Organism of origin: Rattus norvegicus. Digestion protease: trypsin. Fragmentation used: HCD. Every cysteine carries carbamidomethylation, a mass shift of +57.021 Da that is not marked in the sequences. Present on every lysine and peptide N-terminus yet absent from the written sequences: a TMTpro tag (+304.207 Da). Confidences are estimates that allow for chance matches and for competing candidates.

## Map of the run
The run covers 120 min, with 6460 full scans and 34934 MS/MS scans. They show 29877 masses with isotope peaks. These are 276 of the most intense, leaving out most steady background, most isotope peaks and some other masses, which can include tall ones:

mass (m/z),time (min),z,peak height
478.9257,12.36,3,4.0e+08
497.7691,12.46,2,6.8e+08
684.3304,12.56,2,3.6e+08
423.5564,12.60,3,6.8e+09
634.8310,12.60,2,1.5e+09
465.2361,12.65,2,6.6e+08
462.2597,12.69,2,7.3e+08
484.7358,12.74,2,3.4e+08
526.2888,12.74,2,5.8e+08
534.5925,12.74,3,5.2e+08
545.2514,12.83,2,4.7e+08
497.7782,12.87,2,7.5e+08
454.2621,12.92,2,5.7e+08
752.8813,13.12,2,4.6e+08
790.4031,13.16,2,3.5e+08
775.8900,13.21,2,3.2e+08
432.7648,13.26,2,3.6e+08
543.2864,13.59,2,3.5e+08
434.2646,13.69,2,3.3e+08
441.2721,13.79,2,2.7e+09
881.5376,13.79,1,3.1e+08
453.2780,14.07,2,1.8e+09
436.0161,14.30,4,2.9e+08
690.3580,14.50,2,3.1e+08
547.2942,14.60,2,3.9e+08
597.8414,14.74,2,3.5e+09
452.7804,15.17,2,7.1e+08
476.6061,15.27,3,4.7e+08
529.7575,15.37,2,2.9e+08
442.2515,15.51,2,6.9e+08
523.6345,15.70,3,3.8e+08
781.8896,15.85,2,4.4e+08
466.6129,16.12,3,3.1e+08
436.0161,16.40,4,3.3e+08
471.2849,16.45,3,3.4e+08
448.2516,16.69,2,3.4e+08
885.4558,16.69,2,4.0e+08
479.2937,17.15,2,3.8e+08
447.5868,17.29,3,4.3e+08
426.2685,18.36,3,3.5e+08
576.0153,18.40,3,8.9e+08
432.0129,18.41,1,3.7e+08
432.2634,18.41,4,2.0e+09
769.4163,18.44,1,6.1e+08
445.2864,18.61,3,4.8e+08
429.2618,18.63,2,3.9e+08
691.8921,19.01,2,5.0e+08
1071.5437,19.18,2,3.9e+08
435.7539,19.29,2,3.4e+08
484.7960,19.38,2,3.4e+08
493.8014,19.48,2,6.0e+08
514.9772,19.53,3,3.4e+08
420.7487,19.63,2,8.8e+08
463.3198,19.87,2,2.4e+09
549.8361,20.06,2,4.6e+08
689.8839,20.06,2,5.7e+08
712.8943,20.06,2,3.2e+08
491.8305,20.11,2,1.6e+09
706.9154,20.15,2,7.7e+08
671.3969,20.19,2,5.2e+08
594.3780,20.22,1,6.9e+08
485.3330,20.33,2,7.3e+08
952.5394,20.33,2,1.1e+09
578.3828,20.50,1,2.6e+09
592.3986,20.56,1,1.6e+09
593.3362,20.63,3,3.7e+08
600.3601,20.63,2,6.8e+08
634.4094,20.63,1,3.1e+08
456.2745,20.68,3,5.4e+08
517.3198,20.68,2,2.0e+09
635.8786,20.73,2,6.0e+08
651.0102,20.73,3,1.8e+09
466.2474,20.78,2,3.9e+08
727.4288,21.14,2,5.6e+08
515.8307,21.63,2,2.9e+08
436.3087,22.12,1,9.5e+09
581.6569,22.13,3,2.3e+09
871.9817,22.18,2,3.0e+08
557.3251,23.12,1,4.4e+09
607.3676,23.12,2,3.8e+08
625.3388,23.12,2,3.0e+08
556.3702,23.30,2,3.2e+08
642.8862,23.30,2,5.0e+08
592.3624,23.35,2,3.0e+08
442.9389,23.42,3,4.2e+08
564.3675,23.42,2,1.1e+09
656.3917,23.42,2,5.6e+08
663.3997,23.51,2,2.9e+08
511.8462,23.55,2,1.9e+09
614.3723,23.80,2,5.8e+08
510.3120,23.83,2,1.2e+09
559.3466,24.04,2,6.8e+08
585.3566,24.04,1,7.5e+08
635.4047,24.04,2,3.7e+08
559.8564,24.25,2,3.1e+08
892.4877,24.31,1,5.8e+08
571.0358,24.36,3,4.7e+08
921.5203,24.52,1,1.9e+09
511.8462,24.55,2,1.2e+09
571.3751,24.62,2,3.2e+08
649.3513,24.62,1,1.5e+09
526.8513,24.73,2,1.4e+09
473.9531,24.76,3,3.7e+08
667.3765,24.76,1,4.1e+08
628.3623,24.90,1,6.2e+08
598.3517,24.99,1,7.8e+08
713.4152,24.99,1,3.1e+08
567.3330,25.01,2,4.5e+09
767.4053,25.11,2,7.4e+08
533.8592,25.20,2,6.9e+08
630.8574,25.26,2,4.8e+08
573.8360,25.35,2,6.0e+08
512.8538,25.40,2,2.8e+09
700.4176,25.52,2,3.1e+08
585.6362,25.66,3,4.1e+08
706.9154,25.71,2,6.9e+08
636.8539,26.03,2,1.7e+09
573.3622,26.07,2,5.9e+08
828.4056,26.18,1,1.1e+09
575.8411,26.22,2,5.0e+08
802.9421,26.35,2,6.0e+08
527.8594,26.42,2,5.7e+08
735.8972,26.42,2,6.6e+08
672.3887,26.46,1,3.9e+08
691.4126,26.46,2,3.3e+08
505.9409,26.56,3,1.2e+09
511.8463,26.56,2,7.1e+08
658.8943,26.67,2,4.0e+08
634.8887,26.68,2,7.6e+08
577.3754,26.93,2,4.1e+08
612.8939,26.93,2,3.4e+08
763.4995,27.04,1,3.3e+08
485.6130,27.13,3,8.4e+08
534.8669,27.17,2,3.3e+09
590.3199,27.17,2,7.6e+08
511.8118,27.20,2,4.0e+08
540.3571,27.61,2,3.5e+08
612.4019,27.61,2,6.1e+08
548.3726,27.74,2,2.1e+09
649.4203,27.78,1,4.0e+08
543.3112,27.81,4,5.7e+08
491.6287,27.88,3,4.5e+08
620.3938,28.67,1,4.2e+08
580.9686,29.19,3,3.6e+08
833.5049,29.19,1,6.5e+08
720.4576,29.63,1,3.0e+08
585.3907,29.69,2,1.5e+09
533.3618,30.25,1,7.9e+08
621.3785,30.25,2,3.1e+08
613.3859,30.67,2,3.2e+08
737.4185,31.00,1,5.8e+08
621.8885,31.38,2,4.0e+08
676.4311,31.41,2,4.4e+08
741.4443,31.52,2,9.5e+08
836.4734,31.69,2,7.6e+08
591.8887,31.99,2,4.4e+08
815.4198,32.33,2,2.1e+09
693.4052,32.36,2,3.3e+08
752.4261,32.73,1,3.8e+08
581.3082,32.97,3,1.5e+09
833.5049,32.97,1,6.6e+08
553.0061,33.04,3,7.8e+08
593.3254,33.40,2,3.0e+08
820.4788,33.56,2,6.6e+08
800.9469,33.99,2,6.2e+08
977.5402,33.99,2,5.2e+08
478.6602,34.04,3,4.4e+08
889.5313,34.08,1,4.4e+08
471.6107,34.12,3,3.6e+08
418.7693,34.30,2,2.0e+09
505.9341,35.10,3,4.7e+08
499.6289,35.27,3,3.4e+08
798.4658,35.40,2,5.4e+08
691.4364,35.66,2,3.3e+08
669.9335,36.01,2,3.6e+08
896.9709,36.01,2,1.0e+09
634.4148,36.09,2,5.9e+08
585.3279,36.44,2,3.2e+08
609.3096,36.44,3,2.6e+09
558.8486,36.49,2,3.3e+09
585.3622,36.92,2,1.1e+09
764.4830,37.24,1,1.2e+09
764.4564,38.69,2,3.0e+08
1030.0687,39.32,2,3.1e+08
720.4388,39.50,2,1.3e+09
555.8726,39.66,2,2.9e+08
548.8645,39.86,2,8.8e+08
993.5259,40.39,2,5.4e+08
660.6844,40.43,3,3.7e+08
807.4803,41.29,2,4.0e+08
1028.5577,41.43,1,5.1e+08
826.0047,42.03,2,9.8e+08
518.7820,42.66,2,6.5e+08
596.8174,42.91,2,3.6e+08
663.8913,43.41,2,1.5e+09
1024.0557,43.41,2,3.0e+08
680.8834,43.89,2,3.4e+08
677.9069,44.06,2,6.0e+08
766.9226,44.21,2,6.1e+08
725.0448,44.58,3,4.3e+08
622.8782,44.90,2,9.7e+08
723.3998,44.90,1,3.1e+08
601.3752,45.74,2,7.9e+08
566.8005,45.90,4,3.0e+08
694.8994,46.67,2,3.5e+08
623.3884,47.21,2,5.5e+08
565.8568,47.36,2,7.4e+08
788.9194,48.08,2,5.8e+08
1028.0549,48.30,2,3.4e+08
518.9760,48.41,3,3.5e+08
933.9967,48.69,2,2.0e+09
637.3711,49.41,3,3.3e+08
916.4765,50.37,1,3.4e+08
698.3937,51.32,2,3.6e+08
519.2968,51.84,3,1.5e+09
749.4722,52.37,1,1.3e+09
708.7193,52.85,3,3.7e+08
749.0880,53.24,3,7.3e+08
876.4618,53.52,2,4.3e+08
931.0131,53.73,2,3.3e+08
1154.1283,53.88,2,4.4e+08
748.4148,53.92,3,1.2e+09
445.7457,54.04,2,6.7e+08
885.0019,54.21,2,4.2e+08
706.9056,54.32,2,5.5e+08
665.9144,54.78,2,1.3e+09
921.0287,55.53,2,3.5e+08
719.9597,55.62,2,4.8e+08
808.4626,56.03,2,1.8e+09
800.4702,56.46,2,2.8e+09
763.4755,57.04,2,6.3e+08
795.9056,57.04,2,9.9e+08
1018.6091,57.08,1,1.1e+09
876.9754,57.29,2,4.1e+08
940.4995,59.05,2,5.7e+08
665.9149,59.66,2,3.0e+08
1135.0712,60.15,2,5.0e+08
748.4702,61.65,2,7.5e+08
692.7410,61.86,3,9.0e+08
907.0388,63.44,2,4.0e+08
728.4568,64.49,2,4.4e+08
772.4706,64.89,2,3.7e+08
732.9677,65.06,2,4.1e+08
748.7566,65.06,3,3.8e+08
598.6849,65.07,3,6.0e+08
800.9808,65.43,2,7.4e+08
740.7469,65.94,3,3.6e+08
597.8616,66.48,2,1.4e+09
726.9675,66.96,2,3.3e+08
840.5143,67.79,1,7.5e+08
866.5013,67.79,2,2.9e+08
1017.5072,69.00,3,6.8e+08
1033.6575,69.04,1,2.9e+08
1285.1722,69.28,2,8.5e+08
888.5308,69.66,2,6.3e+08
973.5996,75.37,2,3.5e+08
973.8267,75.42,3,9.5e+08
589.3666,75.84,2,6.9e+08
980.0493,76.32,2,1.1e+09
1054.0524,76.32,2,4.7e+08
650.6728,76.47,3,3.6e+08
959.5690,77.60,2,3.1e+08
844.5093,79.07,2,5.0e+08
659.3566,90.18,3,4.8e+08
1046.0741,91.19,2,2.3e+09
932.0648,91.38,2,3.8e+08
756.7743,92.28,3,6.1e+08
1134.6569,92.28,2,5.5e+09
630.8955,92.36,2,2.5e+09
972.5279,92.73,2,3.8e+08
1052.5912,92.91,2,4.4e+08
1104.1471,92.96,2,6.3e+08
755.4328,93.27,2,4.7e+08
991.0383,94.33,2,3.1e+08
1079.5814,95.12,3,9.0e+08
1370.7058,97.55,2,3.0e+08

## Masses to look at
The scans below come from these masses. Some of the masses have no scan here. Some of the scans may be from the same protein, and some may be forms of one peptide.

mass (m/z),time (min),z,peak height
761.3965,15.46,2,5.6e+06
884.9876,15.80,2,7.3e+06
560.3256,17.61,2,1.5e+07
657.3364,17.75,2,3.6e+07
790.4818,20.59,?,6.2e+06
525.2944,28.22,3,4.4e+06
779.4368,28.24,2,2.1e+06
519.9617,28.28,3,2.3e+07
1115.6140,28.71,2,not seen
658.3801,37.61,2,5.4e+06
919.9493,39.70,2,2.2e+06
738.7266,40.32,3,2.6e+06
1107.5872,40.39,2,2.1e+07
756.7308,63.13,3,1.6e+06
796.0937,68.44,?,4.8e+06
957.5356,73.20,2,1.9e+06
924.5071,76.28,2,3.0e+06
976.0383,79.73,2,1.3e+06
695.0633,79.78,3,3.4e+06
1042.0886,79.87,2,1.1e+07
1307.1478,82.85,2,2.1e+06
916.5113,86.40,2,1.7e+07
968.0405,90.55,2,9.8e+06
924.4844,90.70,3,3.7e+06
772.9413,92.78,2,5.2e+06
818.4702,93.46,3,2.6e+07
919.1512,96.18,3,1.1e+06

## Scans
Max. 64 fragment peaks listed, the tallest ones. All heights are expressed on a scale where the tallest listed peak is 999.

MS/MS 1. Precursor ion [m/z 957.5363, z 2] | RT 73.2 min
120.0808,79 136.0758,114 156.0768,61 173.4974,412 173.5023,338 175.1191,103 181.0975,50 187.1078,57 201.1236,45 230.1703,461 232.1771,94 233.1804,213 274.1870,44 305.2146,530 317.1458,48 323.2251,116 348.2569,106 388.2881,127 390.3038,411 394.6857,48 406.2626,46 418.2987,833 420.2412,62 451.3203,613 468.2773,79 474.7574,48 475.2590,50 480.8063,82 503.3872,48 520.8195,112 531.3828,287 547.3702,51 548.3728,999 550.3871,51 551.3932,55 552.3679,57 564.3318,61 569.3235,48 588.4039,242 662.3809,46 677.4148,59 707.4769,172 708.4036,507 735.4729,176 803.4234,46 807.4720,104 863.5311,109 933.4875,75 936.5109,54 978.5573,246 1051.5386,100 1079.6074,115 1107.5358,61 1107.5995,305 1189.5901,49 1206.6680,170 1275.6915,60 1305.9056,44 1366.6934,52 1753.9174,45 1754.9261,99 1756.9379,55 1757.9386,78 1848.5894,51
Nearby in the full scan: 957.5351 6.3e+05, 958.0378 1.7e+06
Assigned peaks: y1+ +K (451.3203); y2+ +P (548.3728); y3+ +C (708.4036); y4+ +V (807.4720); y5+ +E (936.5109); y6+ +D (1051.5386); b1+ +L (418.2987); b2+ +L (531.3828); b3+ +G (588.4039); b4+ +F (735.4729); b5+ +Q (863.5311); b6+ +D (978.5573); b7+ +E (1107.5995); b8+ +V (1206.6680); b9+ +C (1366.6934); a1+ (390.3038); a2+ (503.3872); a4+ (707.4769); a7+ (1079.6074); immonium F (120.0808); tag ion (305.2146)
Suggested sequence: LLGFQDEVCPK, probability 99%
Source protein: Follistatin-like 5 (Fstl5, A0A096MK67)

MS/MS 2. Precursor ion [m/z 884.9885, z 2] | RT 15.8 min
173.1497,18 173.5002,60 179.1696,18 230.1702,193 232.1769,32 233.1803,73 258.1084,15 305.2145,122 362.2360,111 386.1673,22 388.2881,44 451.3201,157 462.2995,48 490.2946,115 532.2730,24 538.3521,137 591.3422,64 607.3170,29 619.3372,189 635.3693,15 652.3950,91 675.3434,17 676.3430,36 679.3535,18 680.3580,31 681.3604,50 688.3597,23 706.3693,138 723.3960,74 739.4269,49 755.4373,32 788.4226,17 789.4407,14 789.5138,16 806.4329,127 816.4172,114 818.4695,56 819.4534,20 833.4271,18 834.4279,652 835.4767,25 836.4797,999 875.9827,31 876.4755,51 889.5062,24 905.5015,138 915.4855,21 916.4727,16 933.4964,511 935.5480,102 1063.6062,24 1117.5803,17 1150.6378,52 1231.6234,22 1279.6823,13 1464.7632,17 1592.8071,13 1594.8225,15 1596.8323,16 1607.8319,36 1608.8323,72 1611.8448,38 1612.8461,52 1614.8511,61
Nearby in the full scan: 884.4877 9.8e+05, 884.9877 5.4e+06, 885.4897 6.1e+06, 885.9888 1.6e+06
Assigned peaks: y1+ +K (451.3201); y2+ +S (538.3521); y3+ +N (652.3950); y4+ +S (739.4269); y5+ +P (836.4797); y6+ +V (935.5480); y7+ +Q (1063.6062); y8+ +S (1150.6378); y9+ +E (1279.6823); b1+ +G (362.2360); b2+ +Q (490.2946); b3+ +E (619.3372); b4+ +S (706.3693); b5+ +Q (834.4279); b6+ +V (933.4964); b8+ +PS (1117.5803); b9+ +N (1231.6234); y3-NH3+ (635.3693); y5-H2O+ (818.4695); y5-NH3+ (819.4534); b4-H2O+ (688.3597); b5-H2O+ (816.4172); b6-H2O+ (915.4855); b6-NH3+ (916.4727); a2+ (462.2995); a3+ (591.3422); a5+ (806.4329); a6+ (905.5015); prec-H2O++ (875.9827); prec-NH3++ (876.4755); internal QE (258.1084); internal PSNS (386.1673); tag ion (305.2145)
Suggested sequence: GQESQVPSNSK, probability 99%
Source protein: Protein phosphatase 1 regulatory subunit (Ppp1r12c, A0A0G2K4R1)

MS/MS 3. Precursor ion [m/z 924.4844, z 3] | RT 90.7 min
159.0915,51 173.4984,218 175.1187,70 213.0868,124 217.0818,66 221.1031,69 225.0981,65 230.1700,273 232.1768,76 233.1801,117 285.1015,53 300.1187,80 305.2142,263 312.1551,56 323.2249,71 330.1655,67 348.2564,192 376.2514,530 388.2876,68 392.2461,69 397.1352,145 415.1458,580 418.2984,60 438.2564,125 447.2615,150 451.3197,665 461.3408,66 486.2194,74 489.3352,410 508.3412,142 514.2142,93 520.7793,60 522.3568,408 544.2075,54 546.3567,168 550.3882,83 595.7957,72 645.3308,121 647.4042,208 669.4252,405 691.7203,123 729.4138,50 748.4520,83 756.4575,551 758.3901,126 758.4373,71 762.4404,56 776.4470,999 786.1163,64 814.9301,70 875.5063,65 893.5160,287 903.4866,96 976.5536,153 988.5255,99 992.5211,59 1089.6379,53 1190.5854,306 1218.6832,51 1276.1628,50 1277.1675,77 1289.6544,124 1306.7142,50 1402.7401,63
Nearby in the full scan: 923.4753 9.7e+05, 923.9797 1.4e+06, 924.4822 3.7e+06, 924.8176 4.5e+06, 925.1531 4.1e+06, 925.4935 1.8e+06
Assigned peaks: y1+ +K (451.3197); y2+ +A (522.3568); y3+ +F (669.4252); y4+ +S (756.4575); y5+ +H (893.5160); y5++ (447.2615); y6++ +M(ox) (520.7793); b1+ +A (376.2514); b2+ +I (489.3352); b3+ +G (546.3567); b4+ +T (647.4042); b5+ +E (776.4470); b7+ +PD (988.5255); b9+ +SD (1190.5854); b10+ +V (1289.6544); b11+ +L (1402.7401); y5-H2O+ (875.5063); y5-H2O++ (438.2564); y6-CH4SO+ (976.5536); y7-CH4SO+ (1089.6379); y8-CH4SO+ (1218.6832); b5-H2O+ (758.4373); a1+ (348.2564); a2+ (461.3408); a5+ (748.4520); internal PD (213.0868); internal SE (217.0818); internal HS (225.0981); internal M(ox)H (285.1015); internal PDS (300.1187); internal LSE-H2O (312.1551); internal LSE (330.1655); internal PDSD (415.1458); internal PDSDV (514.2142); tag ion (305.2142)
Suggested sequence: AIGTEPDSDVLSEIM(ox)HSFAK, probability 99%
Source protein: Importin 5 (Ipo5, A0ABK0LAL4)

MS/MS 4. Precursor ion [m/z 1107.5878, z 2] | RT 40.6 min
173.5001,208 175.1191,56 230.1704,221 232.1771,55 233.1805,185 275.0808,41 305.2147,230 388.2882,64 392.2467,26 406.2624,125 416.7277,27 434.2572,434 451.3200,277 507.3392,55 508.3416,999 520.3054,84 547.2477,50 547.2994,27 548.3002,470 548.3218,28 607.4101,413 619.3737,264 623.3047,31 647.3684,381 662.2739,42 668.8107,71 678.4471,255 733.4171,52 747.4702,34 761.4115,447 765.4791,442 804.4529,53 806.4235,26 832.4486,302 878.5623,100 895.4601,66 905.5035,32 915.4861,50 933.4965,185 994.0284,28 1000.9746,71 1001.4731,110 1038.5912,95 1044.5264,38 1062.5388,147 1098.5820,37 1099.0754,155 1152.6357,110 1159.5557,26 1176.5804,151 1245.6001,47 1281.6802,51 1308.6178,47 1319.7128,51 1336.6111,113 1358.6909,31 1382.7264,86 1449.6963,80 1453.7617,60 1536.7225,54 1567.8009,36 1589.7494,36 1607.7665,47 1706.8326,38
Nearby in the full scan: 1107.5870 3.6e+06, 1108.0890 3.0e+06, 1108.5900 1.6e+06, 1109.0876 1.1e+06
Assigned peaks: y1+ +K (451.3200); y2+ +G (508.3416); y3+ +V (607.4101); y4+ +A (678.4471); y5+ +S (765.4791); y6+ +I (878.5623); y7+ +C (1038.5912); y8+ +N (1152.6357); y9+ +E (1281.6802); y10+ +T (1382.7264); y11+ +A (1453.7617); y12+ +N (1567.8009); b1+ +E (434.2572); b2+ +N (548.3002); b3+ +V (647.3684); b4+ +N (761.4115); b5+ +A (832.4486); b6+ +T (933.4965); b7+ +E (1062.5388); b8+ +N (1176.5804); b9+ +C (1336.6111); b10+ +I (1449.6963); b11+ +S (1536.7225); b12+ +A (1607.7665); b13+ +V (1706.8326); y5-H2O+ (747.4702); b6-H2O+ (915.4861); b7-H2O+ (1044.5264); b8-NH3+ (1159.5557); b12-H2O+ (1589.7494); a1+ (406.2624); a2+ (520.3054); a3+ (619.3737); a4+ (733.4171); a5+ (804.4529); a6+ (905.5035); a9+ (1308.6178); prec-H2O++ (1098.5820); prec-NH3++ (1099.0754); internal NC (275.0808); tag ion (305.2147)
Suggested sequence: ENVNATENCISAVGK, probability 99%
Source protein: Importin 5 (Ipo5, A0ABK0LAL4)

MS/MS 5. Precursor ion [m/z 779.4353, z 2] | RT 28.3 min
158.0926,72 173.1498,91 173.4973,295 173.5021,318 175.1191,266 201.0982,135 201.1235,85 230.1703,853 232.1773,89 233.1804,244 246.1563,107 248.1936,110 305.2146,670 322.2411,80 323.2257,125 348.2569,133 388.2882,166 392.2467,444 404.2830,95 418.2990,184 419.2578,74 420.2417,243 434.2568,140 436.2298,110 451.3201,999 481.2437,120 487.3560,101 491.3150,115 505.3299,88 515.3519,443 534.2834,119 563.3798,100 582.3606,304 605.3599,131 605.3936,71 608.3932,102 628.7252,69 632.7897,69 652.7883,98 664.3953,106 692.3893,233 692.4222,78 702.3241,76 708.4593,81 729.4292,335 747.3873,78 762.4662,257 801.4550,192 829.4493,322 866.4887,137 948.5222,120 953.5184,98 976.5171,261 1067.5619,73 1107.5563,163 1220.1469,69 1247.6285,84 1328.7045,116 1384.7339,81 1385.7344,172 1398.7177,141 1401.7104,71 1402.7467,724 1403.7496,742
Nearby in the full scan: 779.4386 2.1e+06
Assigned peaks: y1+ +K (451.3201); y2+ +M (582.3606); y3+ +F (729.4292); y4+ +H (866.4887); y5+ +S (953.5184); y6+ +N (1067.5619); y6++ (534.2834); b1+ +S (392.2467); b2+ +V (491.3150); b3+ +N (605.3599); b4+ +S (692.3893); b5+ +H (829.4493); b6+ +F (976.5171); b7+ +M (1107.5563); a4+ (664.3953); a5+ (801.4550); a6+ (948.5222); tag ion (305.2146)
Suggested sequence: SVNSHFMK, probability 99%
Source protein: Acyl carrier protein (Ndufab1, A6I8V9)

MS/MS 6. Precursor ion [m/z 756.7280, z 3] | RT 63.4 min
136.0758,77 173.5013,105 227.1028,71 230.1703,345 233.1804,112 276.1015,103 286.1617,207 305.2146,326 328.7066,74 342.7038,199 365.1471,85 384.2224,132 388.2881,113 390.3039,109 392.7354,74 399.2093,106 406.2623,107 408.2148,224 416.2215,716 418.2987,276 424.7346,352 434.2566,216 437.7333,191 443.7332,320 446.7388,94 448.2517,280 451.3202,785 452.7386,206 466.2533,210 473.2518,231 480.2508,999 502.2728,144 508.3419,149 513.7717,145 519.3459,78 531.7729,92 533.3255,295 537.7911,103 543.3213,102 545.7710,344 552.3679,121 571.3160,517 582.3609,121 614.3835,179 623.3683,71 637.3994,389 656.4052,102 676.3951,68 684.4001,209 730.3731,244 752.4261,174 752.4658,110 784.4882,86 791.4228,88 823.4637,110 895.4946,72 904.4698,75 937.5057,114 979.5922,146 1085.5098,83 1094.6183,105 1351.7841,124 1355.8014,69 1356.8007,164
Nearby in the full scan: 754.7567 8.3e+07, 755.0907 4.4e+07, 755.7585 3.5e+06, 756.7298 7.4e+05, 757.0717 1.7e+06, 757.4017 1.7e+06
Assigned peaks: y1+ +K (451.3202); y2+ +W (637.3994); y3+ +D (752.4261); y4+ +A (823.4637); y5+ +N (937.5057); b1+ +E (434.2566); b2+ +H (571.3160); b2++ (286.1617); b3+ +I (684.4001); b3++ (342.7038); b4++ +M(ox) (416.2215); b5++ +Q (480.2508); b6++ +M (545.7710); b5-CH4SO+ (895.4946); a1+ (406.2623); a2+ (543.3213); a3+ (656.4052); internal M(ox)Q (276.1015); tag ion (305.2146)
Suggested sequence: EHIM(ox)QMLQNADWK, probability 99%
Source protein: Importin 5 (Ipo5, A0ABK0LAL4)

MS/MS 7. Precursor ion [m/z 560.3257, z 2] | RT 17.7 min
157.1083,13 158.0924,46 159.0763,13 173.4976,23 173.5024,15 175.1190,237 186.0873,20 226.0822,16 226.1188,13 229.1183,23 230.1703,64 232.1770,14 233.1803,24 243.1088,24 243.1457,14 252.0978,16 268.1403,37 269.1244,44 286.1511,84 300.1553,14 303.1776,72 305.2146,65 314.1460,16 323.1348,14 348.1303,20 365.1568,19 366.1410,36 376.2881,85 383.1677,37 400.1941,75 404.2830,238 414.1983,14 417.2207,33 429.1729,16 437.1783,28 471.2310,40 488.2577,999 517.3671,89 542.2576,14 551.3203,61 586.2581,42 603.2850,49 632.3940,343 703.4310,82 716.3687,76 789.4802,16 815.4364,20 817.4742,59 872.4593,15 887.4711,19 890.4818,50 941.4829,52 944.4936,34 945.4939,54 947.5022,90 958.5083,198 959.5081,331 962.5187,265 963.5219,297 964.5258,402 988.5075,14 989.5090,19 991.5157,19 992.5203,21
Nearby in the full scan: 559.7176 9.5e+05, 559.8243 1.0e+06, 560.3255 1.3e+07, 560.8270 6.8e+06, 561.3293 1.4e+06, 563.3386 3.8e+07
Assigned peaks: y1+ +R (175.1190); y2+ +Q (303.1776); y3+ +N (417.2207); y4+ +A (488.2577); y5+ +D (603.2850); y6+ +I (716.3687); b1+ +V (404.2830); b2+ +I (517.3671); b3+ +D (632.3940); b4+ +A (703.4310); b5+ +N (817.4742); y1-H2O+ (157.1083); y1-NH3+ (158.0924); y2-NH3+ (286.1511); y3-NH3+ (400.1941); y4-NH3+ (471.2310); y5-NH3+ (586.2581); a1+ (376.2881); a5+ (789.4802); prec-H2O++ (551.3203); internal AN (186.0873); internal ID (229.1183); internal NQ (243.1088); internal IDA (300.1553); internal ANQ (314.1460); internal IDAN (414.1983); internal DANQ (429.1729); tag ion (305.2146)
Suggested sequence: VIDANQR, probability 99%
Source protein: Oxysterol-binding protein (Osbpl6, A6HMH4)

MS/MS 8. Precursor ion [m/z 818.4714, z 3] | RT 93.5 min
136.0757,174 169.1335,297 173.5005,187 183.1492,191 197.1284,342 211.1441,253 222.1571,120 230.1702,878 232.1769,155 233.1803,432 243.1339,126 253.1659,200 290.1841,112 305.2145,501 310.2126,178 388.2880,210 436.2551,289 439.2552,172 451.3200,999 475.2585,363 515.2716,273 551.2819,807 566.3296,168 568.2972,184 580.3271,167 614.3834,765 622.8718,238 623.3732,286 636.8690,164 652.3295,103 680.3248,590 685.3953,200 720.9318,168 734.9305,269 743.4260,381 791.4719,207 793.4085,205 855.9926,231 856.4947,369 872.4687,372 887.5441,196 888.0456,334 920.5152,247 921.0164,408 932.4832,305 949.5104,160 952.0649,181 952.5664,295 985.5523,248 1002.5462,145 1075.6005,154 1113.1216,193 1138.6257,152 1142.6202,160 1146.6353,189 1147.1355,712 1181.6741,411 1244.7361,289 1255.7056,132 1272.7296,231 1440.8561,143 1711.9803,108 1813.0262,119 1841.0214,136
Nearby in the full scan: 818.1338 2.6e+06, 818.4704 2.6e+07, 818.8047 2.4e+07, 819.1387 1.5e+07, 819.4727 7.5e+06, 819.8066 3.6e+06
Assigned peaks: y1+ +K (451.3200); y2+ +Y (614.3834); y3+ +E (743.4260); y4+ +E (872.4687); y5+ +L (985.5523); y7+ +PV (1181.6741); y12++ (887.5441); y13++ +E (952.0649); b1+ +M (436.2551); b2+ +D (551.2819); b3+ +E (680.3248); b4+ +L (793.4085); b5+ +R (949.5104); b5++ (475.2585); b7++ +PL (580.3271); b8+ +I (1272.7296); b8++ (636.8690); b9++ +P (685.3953); b10++ +V (734.9305); b11++ +L (791.4719); b12++ +E (855.9926); b13++ +E (920.5152); b5-NH3+ (932.4832); b6-NH3++ (515.2716); b7-NH3+ (1142.6202); b8-NH3+ (1255.7056); a3+ (652.3295); a8+ (1244.7361); internal PV-CO (169.1335); internal PL-CO (183.1492); internal PV (197.1284); internal PL (211.1441); internal EL (243.1339); internal IPV (310.2126); internal PVLE (439.2552); internal PVLEE (568.2972); immonium Y (136.0757); tag ion (305.2145); b12++ isotope (856.4947); y12++ isotope (888.0456); b13++ isotope (921.0164); y13++ isotope (952.5664)
Suggested sequence: MDELRPLIPVLEEYK, probability 99%
Source protein: Noelin (Olfm1, Q62609)

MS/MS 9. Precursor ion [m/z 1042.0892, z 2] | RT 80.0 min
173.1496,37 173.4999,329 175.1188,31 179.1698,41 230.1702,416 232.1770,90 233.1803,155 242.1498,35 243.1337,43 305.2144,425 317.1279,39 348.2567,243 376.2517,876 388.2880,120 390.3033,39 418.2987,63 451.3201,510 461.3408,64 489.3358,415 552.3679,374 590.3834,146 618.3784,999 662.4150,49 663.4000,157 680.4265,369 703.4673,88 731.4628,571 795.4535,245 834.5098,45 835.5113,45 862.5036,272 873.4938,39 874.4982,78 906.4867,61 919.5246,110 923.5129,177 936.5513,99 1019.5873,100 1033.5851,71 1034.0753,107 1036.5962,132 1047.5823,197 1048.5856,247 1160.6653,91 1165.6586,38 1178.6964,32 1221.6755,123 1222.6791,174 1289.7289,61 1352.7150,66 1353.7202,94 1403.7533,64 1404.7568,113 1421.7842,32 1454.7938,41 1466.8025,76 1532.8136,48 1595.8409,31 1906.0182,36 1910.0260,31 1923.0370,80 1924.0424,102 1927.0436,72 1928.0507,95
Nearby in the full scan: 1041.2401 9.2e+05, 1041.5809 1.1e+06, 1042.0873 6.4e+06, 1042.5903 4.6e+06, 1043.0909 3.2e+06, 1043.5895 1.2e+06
Assigned peaks: y1+ +K (451.3201); y2+ +T (552.3679); y3+ +Q (680.4265); y4+ +D (795.4535); y5+ +Q (923.5129); y6+ +L (1036.5962); y8+ +GQ (1221.6755); y9+ +M (1352.7150); b1+ +A (376.2517); b2+ +L (489.3358); b3+ +E (618.3784); b4+ +L (731.4628); b5+ +M (862.5036); b6+ +G (919.5246); b7+ +Q (1047.5823); b8+ +L (1160.6653); b10+ +QD (1403.7533); y3-H2O+ (662.4150); y3-NH3+ (663.4000); y5-NH3+ (906.4867); a1+ (348.2567); a2+ (461.3408); a3+ (590.3834); a4+ (703.4673); a5+ (834.5098); a7+ (1019.5873); prec-NH3++ (1033.5851); internal QL (242.1498); internal LE (243.1337); internal MGQ (317.1279); tag ion (305.2144); a5+ isotope (835.5113); b7+ isotope (1048.5856); y8+ isotope (1222.6791); y9+ isotope (1353.7202)
Suggested sequence: ALELMGQLQDQTK, probability 99%
Source protein: Huntingtin-interacting protein 1-related protein (Hip1r, Q99PW9)

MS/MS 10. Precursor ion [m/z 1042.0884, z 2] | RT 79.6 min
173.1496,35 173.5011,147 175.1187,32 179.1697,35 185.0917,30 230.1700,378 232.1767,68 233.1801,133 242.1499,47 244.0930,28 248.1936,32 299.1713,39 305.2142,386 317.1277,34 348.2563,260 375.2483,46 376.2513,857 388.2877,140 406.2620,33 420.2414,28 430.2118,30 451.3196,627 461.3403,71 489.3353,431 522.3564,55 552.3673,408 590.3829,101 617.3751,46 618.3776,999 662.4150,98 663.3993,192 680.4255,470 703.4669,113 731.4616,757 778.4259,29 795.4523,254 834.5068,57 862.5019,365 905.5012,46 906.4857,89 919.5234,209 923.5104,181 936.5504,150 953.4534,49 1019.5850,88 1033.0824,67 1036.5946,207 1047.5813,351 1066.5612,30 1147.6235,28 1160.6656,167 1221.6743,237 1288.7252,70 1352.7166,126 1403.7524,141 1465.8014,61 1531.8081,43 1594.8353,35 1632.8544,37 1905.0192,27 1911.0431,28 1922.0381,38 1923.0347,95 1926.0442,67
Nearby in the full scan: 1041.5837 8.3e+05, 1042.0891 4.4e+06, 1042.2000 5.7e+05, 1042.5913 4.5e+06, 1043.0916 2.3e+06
The same precursor as scan 9 and at about the same time. Recurring here: that scan's y1+, y2+, y3+, y4+, y5+, y6+, y8+ and y9+.
Assigned peaks: y1+ +K (451.3196); y2+ +T (552.3673); y3+ +Q (680.4255); y4+ +D (795.4523); y5+ +Q (923.5104); y6+ +L (1036.5946); y8+ +GQ (1221.6743); y9+ +M (1352.7166); y10+ +L (1465.8014); y11+ +E (1594.8353); b1+ +A (376.2513); b2+ +L (489.3353); b3+ +E (618.3776); b4+ +L (731.4616); b5+ +M (862.5019); b6+ +G (919.5234); b7+ +Q (1047.5813); b8+ +L (1160.6656); b9+ +Q (1288.7252); b10+ +D (1403.7524); b11+ +Q (1531.8081); b12+ +T (1632.8544); y3-H2O+ (662.4150); y3-NH3+ (663.3993); y4-NH3+ (778.4259); y5-H2O+ (905.5012); y5-NH3+ (906.4857); y7-NH3+ (1147.6235); a1+ (348.2563); a2+ (461.3403); a3+ (590.3829); a4+ (703.4669); a5+ (834.5068); a7+ (1019.5850); prec-H2O++ (1033.0824); internal QL (242.1499); internal QD (244.0930); internal GQL (299.1713); internal MGQ (317.1277); internal LMGQ (430.2118); tag ion (305.2142)
Suggested sequence: ALELMGQLQDQTK, probability 99%
Source protein: Huntingtin-interacting protein 1-related protein (Hip1r, Q99PW9)

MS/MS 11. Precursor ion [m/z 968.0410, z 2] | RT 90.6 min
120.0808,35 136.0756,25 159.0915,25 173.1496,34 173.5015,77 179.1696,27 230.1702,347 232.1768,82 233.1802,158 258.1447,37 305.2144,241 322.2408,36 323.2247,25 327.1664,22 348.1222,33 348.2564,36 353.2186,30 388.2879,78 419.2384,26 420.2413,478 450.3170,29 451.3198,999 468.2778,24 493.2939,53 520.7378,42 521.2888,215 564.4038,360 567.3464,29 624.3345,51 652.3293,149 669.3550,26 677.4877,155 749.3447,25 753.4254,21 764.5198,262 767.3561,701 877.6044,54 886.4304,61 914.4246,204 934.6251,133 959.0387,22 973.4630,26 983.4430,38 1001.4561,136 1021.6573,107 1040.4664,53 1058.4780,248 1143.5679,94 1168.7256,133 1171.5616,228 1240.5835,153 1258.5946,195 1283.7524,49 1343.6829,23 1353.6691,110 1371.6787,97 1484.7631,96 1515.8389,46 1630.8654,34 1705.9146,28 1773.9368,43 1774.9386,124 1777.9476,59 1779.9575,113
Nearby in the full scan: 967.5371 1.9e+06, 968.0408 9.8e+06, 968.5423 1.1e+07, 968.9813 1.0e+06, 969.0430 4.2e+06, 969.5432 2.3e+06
Assigned peaks: y1+ +K (451.3198); y2+ +I (564.4038); y3+ +L (677.4877); y4+ +S (764.5198); y5+ +L (877.6044); y6+ +G (934.6251); y7+ +S (1021.6573); y8+ +F (1168.7256); y9+ +D (1283.7524); y11+ +TM (1515.8389); b1+ +D (420.2413); b2+ +T (521.2888); b3+ +M (652.3293); b4+ +D (767.3561); b5+ +F (914.4246); b6+ +S (1001.4561); b7+ +G (1058.4780); b8+ +L (1171.5616); b9+ +S (1258.5946); b10+ +L (1371.6787); b11+ +I (1484.7631); b4-H2O+ (749.3447); b6-H2O+ (983.4430); b7-H2O+ (1040.4664); b9-H2O+ (1240.5835); b10-H2O+ (1353.6691); a2+ (493.2939); a3+ (624.3345); a5+ (886.4304); a6+ (973.4630); a8+ (1143.5679); a10+ (1343.6829); prec-H2O++ (959.0387); internal SGL (258.1447); internal TMD (348.1222); immonium F (120.0808); tag ion (305.2144)
Suggested sequence: DTMDFSGLSLIK, probability 99%
Source protein: Huntingtin-interacting protein 1-related protein (Hip1r, Q99PW9)

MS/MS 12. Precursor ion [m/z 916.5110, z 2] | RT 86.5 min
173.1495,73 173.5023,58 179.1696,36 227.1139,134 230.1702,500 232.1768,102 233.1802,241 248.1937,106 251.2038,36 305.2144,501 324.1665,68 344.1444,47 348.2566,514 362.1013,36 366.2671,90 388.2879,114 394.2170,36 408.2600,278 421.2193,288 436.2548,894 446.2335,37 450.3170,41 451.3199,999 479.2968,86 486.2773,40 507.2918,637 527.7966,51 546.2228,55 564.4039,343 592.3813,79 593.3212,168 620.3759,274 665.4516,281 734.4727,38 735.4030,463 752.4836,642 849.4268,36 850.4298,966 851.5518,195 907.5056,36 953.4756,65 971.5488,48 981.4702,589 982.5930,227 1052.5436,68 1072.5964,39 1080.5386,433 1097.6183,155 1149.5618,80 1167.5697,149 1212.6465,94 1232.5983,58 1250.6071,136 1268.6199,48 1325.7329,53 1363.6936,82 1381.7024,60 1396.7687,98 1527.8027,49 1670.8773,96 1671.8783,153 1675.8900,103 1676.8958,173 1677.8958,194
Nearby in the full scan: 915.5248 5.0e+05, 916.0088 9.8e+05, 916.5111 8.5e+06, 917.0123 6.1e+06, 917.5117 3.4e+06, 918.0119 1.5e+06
Assigned peaks: y1+ +K (451.3199); y2+ +L (564.4039); y3+ +T (665.4516); y4+ +S (752.4836); y5+ +V (851.5518); y6+ +M (982.5930); y7+ +D (1097.6183); y8+ +D (1212.6465); y9+ +L (1325.7329); y10+ +A (1396.7687); b1+ +M (436.2548); b2+ +A (507.2918); b3+ +L (620.3759); b4+ +D (735.4030); b5+ +D (850.4298); b6+ +M (981.4702); b7+ +V (1080.5386); b8+ +S (1167.5697); b9+ +T (1268.6199); b10+ +L (1381.7024); y4-H2O+ (734.4727); b8-H2O+ (1149.5618); b9-H2O+ (1250.6071); b10-H2O+ (1363.6936); a1+ (408.2600); a2+ (479.2968); a3+ (592.3813); a6+ (953.4756); a7+ (1052.5436); prec-H2O++ (907.5056); internal LDD (344.1444); internal DDM (362.1013); tag ion (305.2144)
Suggested sequence: MALDDMVSTLK, probability 99%
Source protein: T-complex protein 1 subunit gamma (Cct3, Q6P502)

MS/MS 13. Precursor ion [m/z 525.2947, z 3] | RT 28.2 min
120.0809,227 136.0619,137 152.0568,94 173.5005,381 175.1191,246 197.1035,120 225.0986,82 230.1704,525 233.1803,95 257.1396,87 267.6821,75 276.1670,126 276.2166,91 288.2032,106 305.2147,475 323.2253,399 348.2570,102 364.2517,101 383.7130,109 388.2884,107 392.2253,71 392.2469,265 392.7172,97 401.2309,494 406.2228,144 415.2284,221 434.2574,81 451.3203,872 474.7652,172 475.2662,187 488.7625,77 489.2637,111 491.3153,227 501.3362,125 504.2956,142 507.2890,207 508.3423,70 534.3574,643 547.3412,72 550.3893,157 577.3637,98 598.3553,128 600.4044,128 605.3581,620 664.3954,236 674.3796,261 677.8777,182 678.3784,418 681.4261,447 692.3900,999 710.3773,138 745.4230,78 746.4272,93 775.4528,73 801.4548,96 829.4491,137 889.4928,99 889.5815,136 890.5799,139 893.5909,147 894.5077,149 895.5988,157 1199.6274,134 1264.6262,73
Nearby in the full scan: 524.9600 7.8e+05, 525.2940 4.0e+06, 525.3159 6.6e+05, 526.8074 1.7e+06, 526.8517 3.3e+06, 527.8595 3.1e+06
Compared with scan 5, the neutral mass is about 16.01 Da heavier. Recurring here: that scan's b1+, b2+, b3+, b4+, b5+ and y1+. Shifted by that mass: scan 5's y2+ to 598.3553, y3+ to 745.4230.
Assigned peaks: y1+ +K (451.3203); y2+ +M(ox) (598.3553); y3+ +F (745.4230); b1+ +S (392.2469); b2+ +V (491.3153); b3+ +N (605.3581); b4+ +S (692.3900); b5+ +H (829.4491); b5++ (415.2284); b6++ +F (488.7625); y2-CH4SO+ (534.3574); y3-CH4SO+ (681.4261); b4-H2O+ (674.3796); b5-H2O++ (406.2228); a1+ (364.2517); a3+ (577.3637); a4+ (664.3954); a5+ (801.4548); immonium F (120.0809); tag ion (305.2147)
Suggested sequence: SVNSHFM(ox)K, probability 99%
Source protein: Acyl carrier protein (Ndufab1, A6I8V9)

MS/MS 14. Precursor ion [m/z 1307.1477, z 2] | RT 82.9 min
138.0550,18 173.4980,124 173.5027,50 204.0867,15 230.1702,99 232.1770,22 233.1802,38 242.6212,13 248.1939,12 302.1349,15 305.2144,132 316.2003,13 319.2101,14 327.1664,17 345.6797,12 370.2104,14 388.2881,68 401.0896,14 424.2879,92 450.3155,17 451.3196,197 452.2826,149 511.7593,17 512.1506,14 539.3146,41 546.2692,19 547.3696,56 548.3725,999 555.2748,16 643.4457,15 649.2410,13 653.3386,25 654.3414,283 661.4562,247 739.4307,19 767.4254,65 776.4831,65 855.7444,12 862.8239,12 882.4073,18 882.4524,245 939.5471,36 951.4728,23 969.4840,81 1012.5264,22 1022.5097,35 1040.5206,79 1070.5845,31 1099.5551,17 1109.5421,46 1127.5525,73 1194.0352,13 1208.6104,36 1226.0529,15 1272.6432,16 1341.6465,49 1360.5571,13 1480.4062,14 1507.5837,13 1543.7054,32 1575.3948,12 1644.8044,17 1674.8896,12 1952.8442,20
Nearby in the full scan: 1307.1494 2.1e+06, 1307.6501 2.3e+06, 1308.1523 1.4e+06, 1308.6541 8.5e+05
Assigned peaks: y1+ +K (451.3196); y2+ +P (548.3725); y3+ +L (661.4562); y4+ +D (776.4831); y5+ +Y (939.5471); y6+ +M (1070.5845); y8+ +SD (1272.6432); y12+ (1644.8044); b1+ +F (452.2826); b2+ +S (539.3146); b3+ +D (654.3414); b4+ +L (767.4254); b5+ +D (882.4524); b6+ +S (969.4840); b7+ +A (1040.5206); b8+ +S (1127.5525); b10+ +VD (1341.6465); b12+ +SD (1543.7054); b15+ +MYD (1952.8442); y3-H2O+ (643.4457); b6-H2O+ (951.4728); b7-H2O+ (1022.5097); b8-H2O+ (1109.5421); b9-H2O+ (1208.6104); a1+ (424.2879); a4+ (739.4307); a7+ (1012.5264); a8+ (1099.5551); internal SVD (302.1349); tag ion (305.2144)
Suggested sequence: FSDLDSASVDSDMYDLPK, probability 99%
Source protein: Emerin (Emd, Q63190)

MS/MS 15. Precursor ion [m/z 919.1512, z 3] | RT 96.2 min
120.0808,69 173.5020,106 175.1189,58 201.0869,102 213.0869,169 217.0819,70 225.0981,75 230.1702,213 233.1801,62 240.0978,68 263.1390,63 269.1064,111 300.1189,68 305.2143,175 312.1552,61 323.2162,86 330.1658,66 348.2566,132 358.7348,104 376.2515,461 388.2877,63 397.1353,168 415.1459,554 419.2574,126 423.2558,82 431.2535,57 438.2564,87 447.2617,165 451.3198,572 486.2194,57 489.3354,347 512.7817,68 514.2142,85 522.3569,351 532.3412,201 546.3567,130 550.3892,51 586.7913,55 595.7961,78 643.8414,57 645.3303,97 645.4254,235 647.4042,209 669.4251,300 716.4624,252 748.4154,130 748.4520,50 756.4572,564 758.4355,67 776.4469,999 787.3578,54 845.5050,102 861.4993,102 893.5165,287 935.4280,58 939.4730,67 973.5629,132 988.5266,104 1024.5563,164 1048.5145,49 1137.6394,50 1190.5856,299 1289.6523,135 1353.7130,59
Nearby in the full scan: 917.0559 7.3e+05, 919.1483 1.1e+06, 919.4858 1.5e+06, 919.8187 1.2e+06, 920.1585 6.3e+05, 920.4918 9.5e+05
Against scan 3, the neutral mass is about 16.00 Da lighter. The peaks in common include scan 3's b9+, b10+, y1+, y2+, y3+, y4+, y5+ and y5++. Moved by the same mass, divided by the ion's charge: that scan's y6++ to 512.7817.
Assigned peaks: y1+ +K (451.3198); y2+ +A (522.3569); y3+ +F (669.4251); y4+ +S (756.4572); y5+ +H (893.5165); y5++ (447.2617); y6+ +M (1024.5563); y6++ (512.7817); y7+ +I (1137.6394); y9+ +SE (1353.7130); b1+ +A (376.2515); b2+ +I (489.3354); b3+ +G (546.3567); b4+ +T (647.4042); b5+ +E (776.4469); b7+ +PD (988.5266); b9+ +SD (1190.5856); b10+ +V (1289.6523); y5-H2O++ (438.2564); b5-H2O+ (758.4355); a1+ (348.2566); a5+ (748.4520); internal PD (213.0869); internal SE (217.0819); internal HS (225.0981); internal MH (269.1064); internal PDS (300.1189); internal LSE-H2O (312.1552); internal LSE (330.1658); internal PDSD (415.1459); internal PDSDV (514.2142); immonium F (120.0808); tag ion (305.2143)
Suggested sequence: AIGTEPDSDVLSEIMHSFAK, probability 99%
Source protein: Importin 5 (Ipo5, A0ABK0LAL4)

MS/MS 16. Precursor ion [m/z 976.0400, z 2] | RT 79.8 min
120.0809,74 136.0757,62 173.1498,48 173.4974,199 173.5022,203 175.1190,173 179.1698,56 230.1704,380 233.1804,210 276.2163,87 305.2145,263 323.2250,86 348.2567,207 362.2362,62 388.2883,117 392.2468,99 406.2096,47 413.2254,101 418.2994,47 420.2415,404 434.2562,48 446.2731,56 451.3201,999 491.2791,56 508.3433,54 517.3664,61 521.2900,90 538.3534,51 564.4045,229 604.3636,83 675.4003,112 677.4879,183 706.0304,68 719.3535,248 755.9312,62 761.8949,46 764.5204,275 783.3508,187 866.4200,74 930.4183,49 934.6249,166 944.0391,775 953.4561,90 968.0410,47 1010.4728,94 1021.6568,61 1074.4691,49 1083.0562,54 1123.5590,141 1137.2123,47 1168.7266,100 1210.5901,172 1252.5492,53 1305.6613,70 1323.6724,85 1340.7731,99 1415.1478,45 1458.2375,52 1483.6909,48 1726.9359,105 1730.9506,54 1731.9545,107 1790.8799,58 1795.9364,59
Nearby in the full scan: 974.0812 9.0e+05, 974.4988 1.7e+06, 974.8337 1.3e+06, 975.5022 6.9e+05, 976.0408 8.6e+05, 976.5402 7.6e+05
Against scan 11, this peptide measures about 16.00 Da heavier. The peaks in common include that scan's b2+, y1+, y2+, y3+, y4+, y6+, y7+ and y8+. Shifted by that mass: scan 11's b4+ to 783.3508, b5+ to 930.4183, b7+ to 1074.4691.
Assigned peaks: y1+ +K (451.3201); y2+ +I (564.4045); y3+ +L (677.4879); y4+ +S (764.5204); y6+ +GL (934.6249); y7+ +S (1021.6568); y8+ +F (1168.7266); b1+ +D (420.2415); b2+ +T (521.2900); b4+ +M(ox)D (783.3508); b5+ +F (930.4183); b7+ +SG (1074.4691); b4-CH4SO+ (719.3535); b5-CH4SO+ (866.4200); b6-CH4SO+ (953.4561); b7-CH4SO+ (1010.4728); b8-CH4SO+ (1123.5590); b9-CH4SO+ (1210.5901); b10-CH4SO+ (1323.6724); a1+ (392.2468); prec-CH4SO++ (944.0391); immonium F (120.0809); tag ion (305.2145)
Suggested sequence: DTM(ox)DFSGLSLIK, probability 99%
Source protein: Huntingtin-interacting protein 1-related protein (Hip1r, Q99PW9)

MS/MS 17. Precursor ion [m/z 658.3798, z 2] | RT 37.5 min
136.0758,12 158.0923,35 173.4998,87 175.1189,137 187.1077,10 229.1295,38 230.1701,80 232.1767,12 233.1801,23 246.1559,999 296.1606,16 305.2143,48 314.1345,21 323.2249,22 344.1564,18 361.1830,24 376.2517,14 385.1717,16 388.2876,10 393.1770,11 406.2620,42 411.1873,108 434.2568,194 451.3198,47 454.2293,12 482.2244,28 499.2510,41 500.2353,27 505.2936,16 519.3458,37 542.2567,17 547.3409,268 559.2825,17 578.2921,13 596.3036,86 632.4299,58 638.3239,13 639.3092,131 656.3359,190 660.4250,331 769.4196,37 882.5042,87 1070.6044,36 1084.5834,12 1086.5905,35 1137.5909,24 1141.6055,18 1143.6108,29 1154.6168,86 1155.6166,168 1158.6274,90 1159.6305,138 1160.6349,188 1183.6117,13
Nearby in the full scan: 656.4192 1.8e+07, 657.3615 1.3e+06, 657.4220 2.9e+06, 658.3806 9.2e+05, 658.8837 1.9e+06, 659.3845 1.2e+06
Assigned peaks: y1+ +R (175.1189); y2+ +A (246.1559); y3+ +D (361.1830); y5+ +PT (559.2825); y6+ +P (656.3359); y7+ +L (769.4196); y8+ +L (882.5042); b1+ +E (434.2568); b2+ +L (547.3409); b3+ +L (660.4250); b7+ (1070.6044); y1-NH3+ (158.0923); y2-NH3+ (229.1295); y3-NH3+ (344.1564); y5-NH3+ (542.2567); y6-H2O+ (638.3239); y6-NH3+ (639.3092); a1+ (406.2620); a2+ (519.3458); a3+ (632.4299); internal PPT (296.1606); internal PTD (314.1345); internal PTDA (385.1717); internal PPTD (411.1873); internal PPTDA (482.2244); tag ion (305.2143)
Suggested sequence: ELLPPTDAR, probability 99%
Source protein: Oxysterol-binding protein (Osbpl6, A6HMH4)

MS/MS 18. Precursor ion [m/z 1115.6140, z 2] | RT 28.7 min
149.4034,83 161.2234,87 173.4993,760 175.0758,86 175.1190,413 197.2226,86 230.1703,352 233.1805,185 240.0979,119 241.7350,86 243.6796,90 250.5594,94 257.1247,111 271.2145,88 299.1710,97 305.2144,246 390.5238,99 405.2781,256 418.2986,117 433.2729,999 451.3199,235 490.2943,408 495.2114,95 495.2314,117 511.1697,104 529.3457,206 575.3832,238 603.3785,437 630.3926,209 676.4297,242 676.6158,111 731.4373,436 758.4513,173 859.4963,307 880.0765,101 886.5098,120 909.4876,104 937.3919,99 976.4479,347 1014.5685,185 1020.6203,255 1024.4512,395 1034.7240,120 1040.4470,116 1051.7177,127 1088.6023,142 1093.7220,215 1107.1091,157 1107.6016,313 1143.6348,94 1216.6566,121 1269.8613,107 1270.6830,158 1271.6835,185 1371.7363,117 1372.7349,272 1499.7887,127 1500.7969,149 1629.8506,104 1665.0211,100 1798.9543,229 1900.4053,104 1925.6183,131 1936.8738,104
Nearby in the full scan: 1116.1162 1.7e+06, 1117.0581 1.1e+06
Assigned peaks: y1+ +R (175.1190); y5+ (529.3457); y6+ +T (630.3926); y7+ +Q (758.4513); y8+ +Q (886.5098); y9+ +Q (1014.5685); y11+ +QQ (1270.6830); y12+ +T (1371.7363); y13+ +Q (1499.7887); b1+ +Q (433.2729); b2+ +G (490.2943); b3+ +L (603.3785); b4+ +Q (731.4373); b5+ +Q (859.4963); b7+ +TQ (1088.6023); b8+ +Q (1216.6566); a1+ (405.2781); a3+ (575.3832); prec-NH3++ (1107.1091); internal QQ (257.1247); internal GLQ (299.1710); tag ion (305.2144); prec-NH3++ isotope (1107.6016); y11+ isotope (1271.6835); y13+ isotope (1500.7969)
Suggested sequence: QGLQQTQQQQQTAALVR, probability 99%
Source protein: Mediator complex subunit 12L (Med12l, A0ABK0LFY8)

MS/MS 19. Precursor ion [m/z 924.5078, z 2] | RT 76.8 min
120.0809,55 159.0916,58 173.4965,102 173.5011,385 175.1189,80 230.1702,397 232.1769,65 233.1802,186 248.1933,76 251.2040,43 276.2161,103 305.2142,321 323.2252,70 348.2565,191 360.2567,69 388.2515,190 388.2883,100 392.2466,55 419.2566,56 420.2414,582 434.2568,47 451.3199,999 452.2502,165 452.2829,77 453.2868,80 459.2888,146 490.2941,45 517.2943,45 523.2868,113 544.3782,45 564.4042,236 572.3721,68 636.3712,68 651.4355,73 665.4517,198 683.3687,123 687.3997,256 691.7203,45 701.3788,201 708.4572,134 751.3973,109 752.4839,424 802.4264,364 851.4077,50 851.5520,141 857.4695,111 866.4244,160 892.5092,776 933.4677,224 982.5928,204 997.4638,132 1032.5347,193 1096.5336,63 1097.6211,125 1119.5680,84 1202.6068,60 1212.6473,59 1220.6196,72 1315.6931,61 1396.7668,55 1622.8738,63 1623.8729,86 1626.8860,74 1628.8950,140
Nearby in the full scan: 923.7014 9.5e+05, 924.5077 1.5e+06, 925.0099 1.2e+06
Compared with scan 12, the neutral mass is about 15.99 Da heavier. Recurring here: scan 12's y2+, y3+, y4+, y5+, y6+, y7+, y8+ and y10+. Moved by the same mass: scan 12's b1+ to 452.2502, b2+ to 523.2868, b3+ to 636.3712, b4+ to 751.3973, b5+ to 866.4244.
Assigned peaks: y1+ +K (451.3199); y2+ +L (564.4042); y3+ +T (665.4517); y4+ +S (752.4839); y5+ +V (851.5520); y6+ +M (982.5928); y7+ +D (1097.6211); y8+ +D (1212.6473); y10+ +AL (1396.7668); b1+ +M(ox) (452.2502); b2+ +A (523.2868); b3+ +L (636.3712); b4+ +D (751.3973); b5+ +D (866.4244); b6+ +M (997.4638); b7+ +V (1096.5336); b2-CH4SO+ (459.2888); b3-CH4SO+ (572.3721); b4-CH4SO+ (687.3997); b5-CH4SO+ (802.4264); b6-CH4SO+ (933.4677); b7-CH4SO+ (1032.5347); b8-CH4SO+ (1119.5680); b9-CH4SO+ (1220.6196); prec-CH4SO++ (892.5092); tag ion (305.2142)
Suggested sequence: M(ox)ALDDMVSTLK, probability 99%
Source protein: T-complex protein 1 subunit gamma (Cct3, Q6P502)

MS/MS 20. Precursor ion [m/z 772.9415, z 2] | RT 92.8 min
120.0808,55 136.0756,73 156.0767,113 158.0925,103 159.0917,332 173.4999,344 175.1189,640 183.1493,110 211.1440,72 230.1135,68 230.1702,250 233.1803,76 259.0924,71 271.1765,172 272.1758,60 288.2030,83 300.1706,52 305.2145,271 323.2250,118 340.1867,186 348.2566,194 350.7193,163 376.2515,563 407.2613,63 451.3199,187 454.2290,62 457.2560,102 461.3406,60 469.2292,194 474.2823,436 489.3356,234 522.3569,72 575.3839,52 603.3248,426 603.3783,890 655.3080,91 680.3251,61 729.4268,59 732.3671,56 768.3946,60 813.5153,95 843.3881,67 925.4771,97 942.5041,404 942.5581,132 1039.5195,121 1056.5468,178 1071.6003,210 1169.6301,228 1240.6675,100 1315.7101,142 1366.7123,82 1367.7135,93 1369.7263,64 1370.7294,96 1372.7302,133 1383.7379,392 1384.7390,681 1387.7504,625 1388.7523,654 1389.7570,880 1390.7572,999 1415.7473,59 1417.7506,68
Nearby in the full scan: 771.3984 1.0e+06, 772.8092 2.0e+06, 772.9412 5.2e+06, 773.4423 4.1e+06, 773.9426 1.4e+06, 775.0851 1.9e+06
Assigned peaks: y1+ +R (175.1189); y2+ +L (288.2030); y3+ +W (474.2823); y4+ +E (603.3248); y5+ +E (732.3671); y7+ +PL (942.5041); y8+ +N (1056.5468); y9+ +L (1169.6301); b1+ +A (376.2515); b2+ +L (489.3356); b3+ +N (603.3783); b5+ +PL (813.5153); b6+ +E (942.5581); b7+ +E (1071.6003); y1-NH3+ (158.0925); y2-NH3+ (271.1765); y3-NH3+ (457.2560); y7-NH3+ (925.4771); y8-NH3+ (1039.5195); a1+ (348.2566); a2+ (461.3406); a3+ (575.3839); internal PL-CO (183.1493); internal PL (211.1440); internal EE (259.0924); internal WL-CO (272.1758); internal WL (300.1706); internal PLE (340.1867); internal NPLE (454.2290); internal PLEE (469.2292); internal PLEEW (655.3080); internal PLEEWL (768.3946); immonium W (159.0917); tag ion (305.2145)
Suggested sequence: ALNPLEEWLR, probability 99%
Source protein: Valine--tRNA ligase (Vars1, Q04462)

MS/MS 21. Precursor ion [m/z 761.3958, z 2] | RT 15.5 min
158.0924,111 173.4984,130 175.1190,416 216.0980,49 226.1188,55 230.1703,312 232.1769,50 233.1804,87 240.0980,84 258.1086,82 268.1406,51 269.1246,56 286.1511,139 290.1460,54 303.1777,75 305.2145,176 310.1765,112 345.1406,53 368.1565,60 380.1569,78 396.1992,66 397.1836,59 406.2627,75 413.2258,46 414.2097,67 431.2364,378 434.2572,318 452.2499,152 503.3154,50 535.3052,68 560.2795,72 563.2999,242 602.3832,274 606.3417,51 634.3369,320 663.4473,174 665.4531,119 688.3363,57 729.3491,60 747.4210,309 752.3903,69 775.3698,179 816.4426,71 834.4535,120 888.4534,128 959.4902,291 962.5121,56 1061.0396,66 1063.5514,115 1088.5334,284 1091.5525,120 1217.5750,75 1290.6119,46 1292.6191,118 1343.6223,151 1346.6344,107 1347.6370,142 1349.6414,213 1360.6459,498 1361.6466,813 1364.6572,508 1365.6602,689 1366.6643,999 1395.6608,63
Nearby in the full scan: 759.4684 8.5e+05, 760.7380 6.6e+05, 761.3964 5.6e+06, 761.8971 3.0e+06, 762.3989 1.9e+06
Assigned peaks: y1+ +R (175.1190); y2+ +Q (303.1777); y3+ +Q (431.2364); y4+ +E (560.2795); y5+ +Q (688.3363); y6+ +S (775.3698); y7+ +L (888.4534); y8+ +A (959.4902); y9+ +E (1088.5334); b1+ +E (434.2572); b2+ +E (563.2999); b3+ +A (634.3369); b4+ +L (747.4210); b5+ +S (834.4535); b6+ +Q (962.5121); b7+ +E (1091.5525); y1-NH3+ (158.0924); y2-NH3+ (286.1511); y3-H2O+ (413.2258); y3-NH3+ (414.2097); b5-H2O+ (816.4426); a1+ (406.2627); a2+ (535.3052); a3+ (606.3417); prec-H2O++ (752.3903); internal SQE (345.1406); tag ion (305.2145)
Suggested sequence: EEALSQEQQR, probability 99%
Source protein: Huntingtin-interacting protein 1-related protein (Hip1r, Q99PW9)

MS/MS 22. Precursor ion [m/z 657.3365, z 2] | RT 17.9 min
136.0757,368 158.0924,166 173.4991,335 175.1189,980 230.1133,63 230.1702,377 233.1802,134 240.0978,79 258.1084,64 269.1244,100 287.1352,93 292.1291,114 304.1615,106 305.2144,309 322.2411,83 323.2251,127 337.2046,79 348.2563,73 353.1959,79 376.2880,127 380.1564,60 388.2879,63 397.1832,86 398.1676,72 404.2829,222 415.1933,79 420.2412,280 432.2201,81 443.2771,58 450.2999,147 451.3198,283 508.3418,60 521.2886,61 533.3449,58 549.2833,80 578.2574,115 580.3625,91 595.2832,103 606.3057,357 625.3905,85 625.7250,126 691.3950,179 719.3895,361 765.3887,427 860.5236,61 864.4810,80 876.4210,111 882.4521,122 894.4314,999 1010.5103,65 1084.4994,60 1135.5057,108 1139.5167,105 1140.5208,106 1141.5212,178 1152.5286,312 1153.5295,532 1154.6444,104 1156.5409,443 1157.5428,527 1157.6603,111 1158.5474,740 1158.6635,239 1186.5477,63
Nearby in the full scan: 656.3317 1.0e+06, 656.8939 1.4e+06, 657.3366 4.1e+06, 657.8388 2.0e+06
Assigned peaks: y1+ +R (175.1189); y2+ +E (304.1615); y3+ +Q (432.2201); y4+ +Y (595.2832); y6+ +GI (765.3887); y7+ +E (894.4314); b1+ +D (420.2412); b2+ +E (549.2833); b3+ +G (606.3057); b4+ +I (719.3895); b5+ +Y (882.4521); b6+ +Q (1010.5103); y1-NH3+ (158.0924); y2-NH3+ (287.1352); y3-NH3+ (415.1933); y4-NH3+ (578.2574); y7-H2O+ (876.4210); a2+ (521.2886); a4+ (691.3950); immonium Y (136.0757); tag ion (305.2144)
Suggested sequence: DEGIYQER, probability 99%
Source protein: ADP-ribose glycohydrolase MACROD1 (Macrod1, Q8K4G6)

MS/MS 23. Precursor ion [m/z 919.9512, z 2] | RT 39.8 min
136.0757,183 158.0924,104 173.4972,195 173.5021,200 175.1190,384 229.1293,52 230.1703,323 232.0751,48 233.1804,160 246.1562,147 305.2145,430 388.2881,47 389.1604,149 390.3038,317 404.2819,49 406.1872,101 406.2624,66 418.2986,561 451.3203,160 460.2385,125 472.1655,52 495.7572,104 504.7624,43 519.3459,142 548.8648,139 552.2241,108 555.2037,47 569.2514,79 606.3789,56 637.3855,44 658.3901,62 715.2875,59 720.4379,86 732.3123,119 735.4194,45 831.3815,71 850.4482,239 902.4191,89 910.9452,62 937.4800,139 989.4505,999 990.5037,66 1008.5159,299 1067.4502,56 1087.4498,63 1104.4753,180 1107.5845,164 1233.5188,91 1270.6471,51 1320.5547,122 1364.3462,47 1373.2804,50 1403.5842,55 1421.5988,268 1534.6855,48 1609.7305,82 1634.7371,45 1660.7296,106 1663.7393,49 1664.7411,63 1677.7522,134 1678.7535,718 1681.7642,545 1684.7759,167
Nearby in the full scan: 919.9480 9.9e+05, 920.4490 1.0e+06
Assigned peaks: y1+ +R (175.1190); y2+ +A (246.1562); y3+ +C (406.1872); y4+ +Y (569.2514); y5+ +Y (732.3123); y6+ +V (831.3815); y7+ +A (902.4191); y8+ +S (989.4505); y9+ +D (1104.4753); y10+ +E (1233.5188); y11+ +S (1320.5547); y12+ +T (1421.5988); b1+ +L (418.2986); b2+ +T (519.3459); b3+ +S (606.3789); b4+ +E (735.4194); b5+ +D (850.4482); b6+ +S (937.4800); b7+ +A (1008.5159); b8+ +V (1107.5845); b9+ +Y (1270.6471); y1-NH3+ (158.0924); y2-NH3+ (229.1293); y3-NH3+ (389.1604); y4-NH3+ (552.2241); y5-NH3+ (715.2875); y9-NH3+ (1087.4498); y12-H2O+ (1403.5842); b7-H2O+ (990.5037); a1+ (390.3038); prec-H2O++ (910.9452); internal CA (232.0751); immonium Y (136.0757); tag ion (305.2145)
Suggested sequence: LTSEDSAVYYCAR, probability 99%
Source protein: Ig-like domain-containing protein (A0ABK0LPY2)

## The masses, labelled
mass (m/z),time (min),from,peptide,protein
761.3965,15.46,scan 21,EEALSQEQQR,Hip1r
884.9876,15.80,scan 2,GQESQVPSNSK,Ppp1r12c
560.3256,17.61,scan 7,VIDANQR,Osbpl6
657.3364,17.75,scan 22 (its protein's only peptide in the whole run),DEGIYQER,Macrod1 (rests on one peptide)
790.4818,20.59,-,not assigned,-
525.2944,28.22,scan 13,SVNSHFM(ox)K,Ndufab1
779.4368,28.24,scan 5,SVNSHFMK,Ndufab1
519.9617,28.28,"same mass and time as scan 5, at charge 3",SVNSHFMK,Ndufab1
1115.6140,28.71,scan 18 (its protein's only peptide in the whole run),QGLQQTQQQQQTAALVR,Med12l (rests on one peptide)
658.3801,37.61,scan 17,ELLPPTDAR,Osbpl6
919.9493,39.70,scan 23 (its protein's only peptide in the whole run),LTSEDSAVYYCAR,Ig-like domain-containing protein (A0ABK0LPY2) (rests on one peptide)
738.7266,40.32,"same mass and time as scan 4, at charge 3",ENVNATENCISAVGK,Ipo5
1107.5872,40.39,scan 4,ENVNATENCISAVGK,Ipo5
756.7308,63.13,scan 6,EHIM(ox)QMLQNADWK,Ipo5
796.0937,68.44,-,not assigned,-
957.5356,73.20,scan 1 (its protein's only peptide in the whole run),LLGFQDEVCPK,Fstl5 (rests on one peptide)
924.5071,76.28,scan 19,M(ox)ALDDMVSTLK,Cct3
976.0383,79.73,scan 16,DTM(ox)DFSGLSLIK,Hip1r
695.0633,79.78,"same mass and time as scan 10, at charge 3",ALELMGQLQDQTK,Hip1r
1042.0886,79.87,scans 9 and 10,ALELMGQLQDQTK,Hip1r
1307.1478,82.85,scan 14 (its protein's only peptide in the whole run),FSDLDSASVDSDMYDLPK,Emd (rests on one peptide)
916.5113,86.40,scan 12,MALDDMVSTLK,Cct3
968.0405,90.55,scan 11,DTMDFSGLSLIK,Hip1r
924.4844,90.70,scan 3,AIGTEPDSDVLSEIM(ox)HSFAK,Ipo5
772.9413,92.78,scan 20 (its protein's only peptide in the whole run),ALNPLEEWLR,Vars1 (rests on one peptide)
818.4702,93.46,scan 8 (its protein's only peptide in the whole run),MDELRPLIPVLEEYK,Olfm1 (rests on one peptide)
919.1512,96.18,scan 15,AIGTEPDSDVLSEIMHSFAK,Ipo5

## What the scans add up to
- Scans 3, 4, 6 and 15: 3 peptides of Importin 5 (Ipo5, A0ABK0LAL4). These scans cover residues 506-518, 901-920 and 1109-1123 of its 1242 residues.
- Scans 7 and 17: 2 peptides of Oxysterol-binding protein (Osbpl6, A6HMH4). These scans cover residues 844-852 and 951-957 of its 984 residues.
- Scans 9, 10, 11, 16 and 21: 3 peptides of Huntingtin-interacting protein 1-related protein (Hip1r, Q99PW9). These scans cover residues 593-602, 743-755 and 975-986 of its 1079 residues.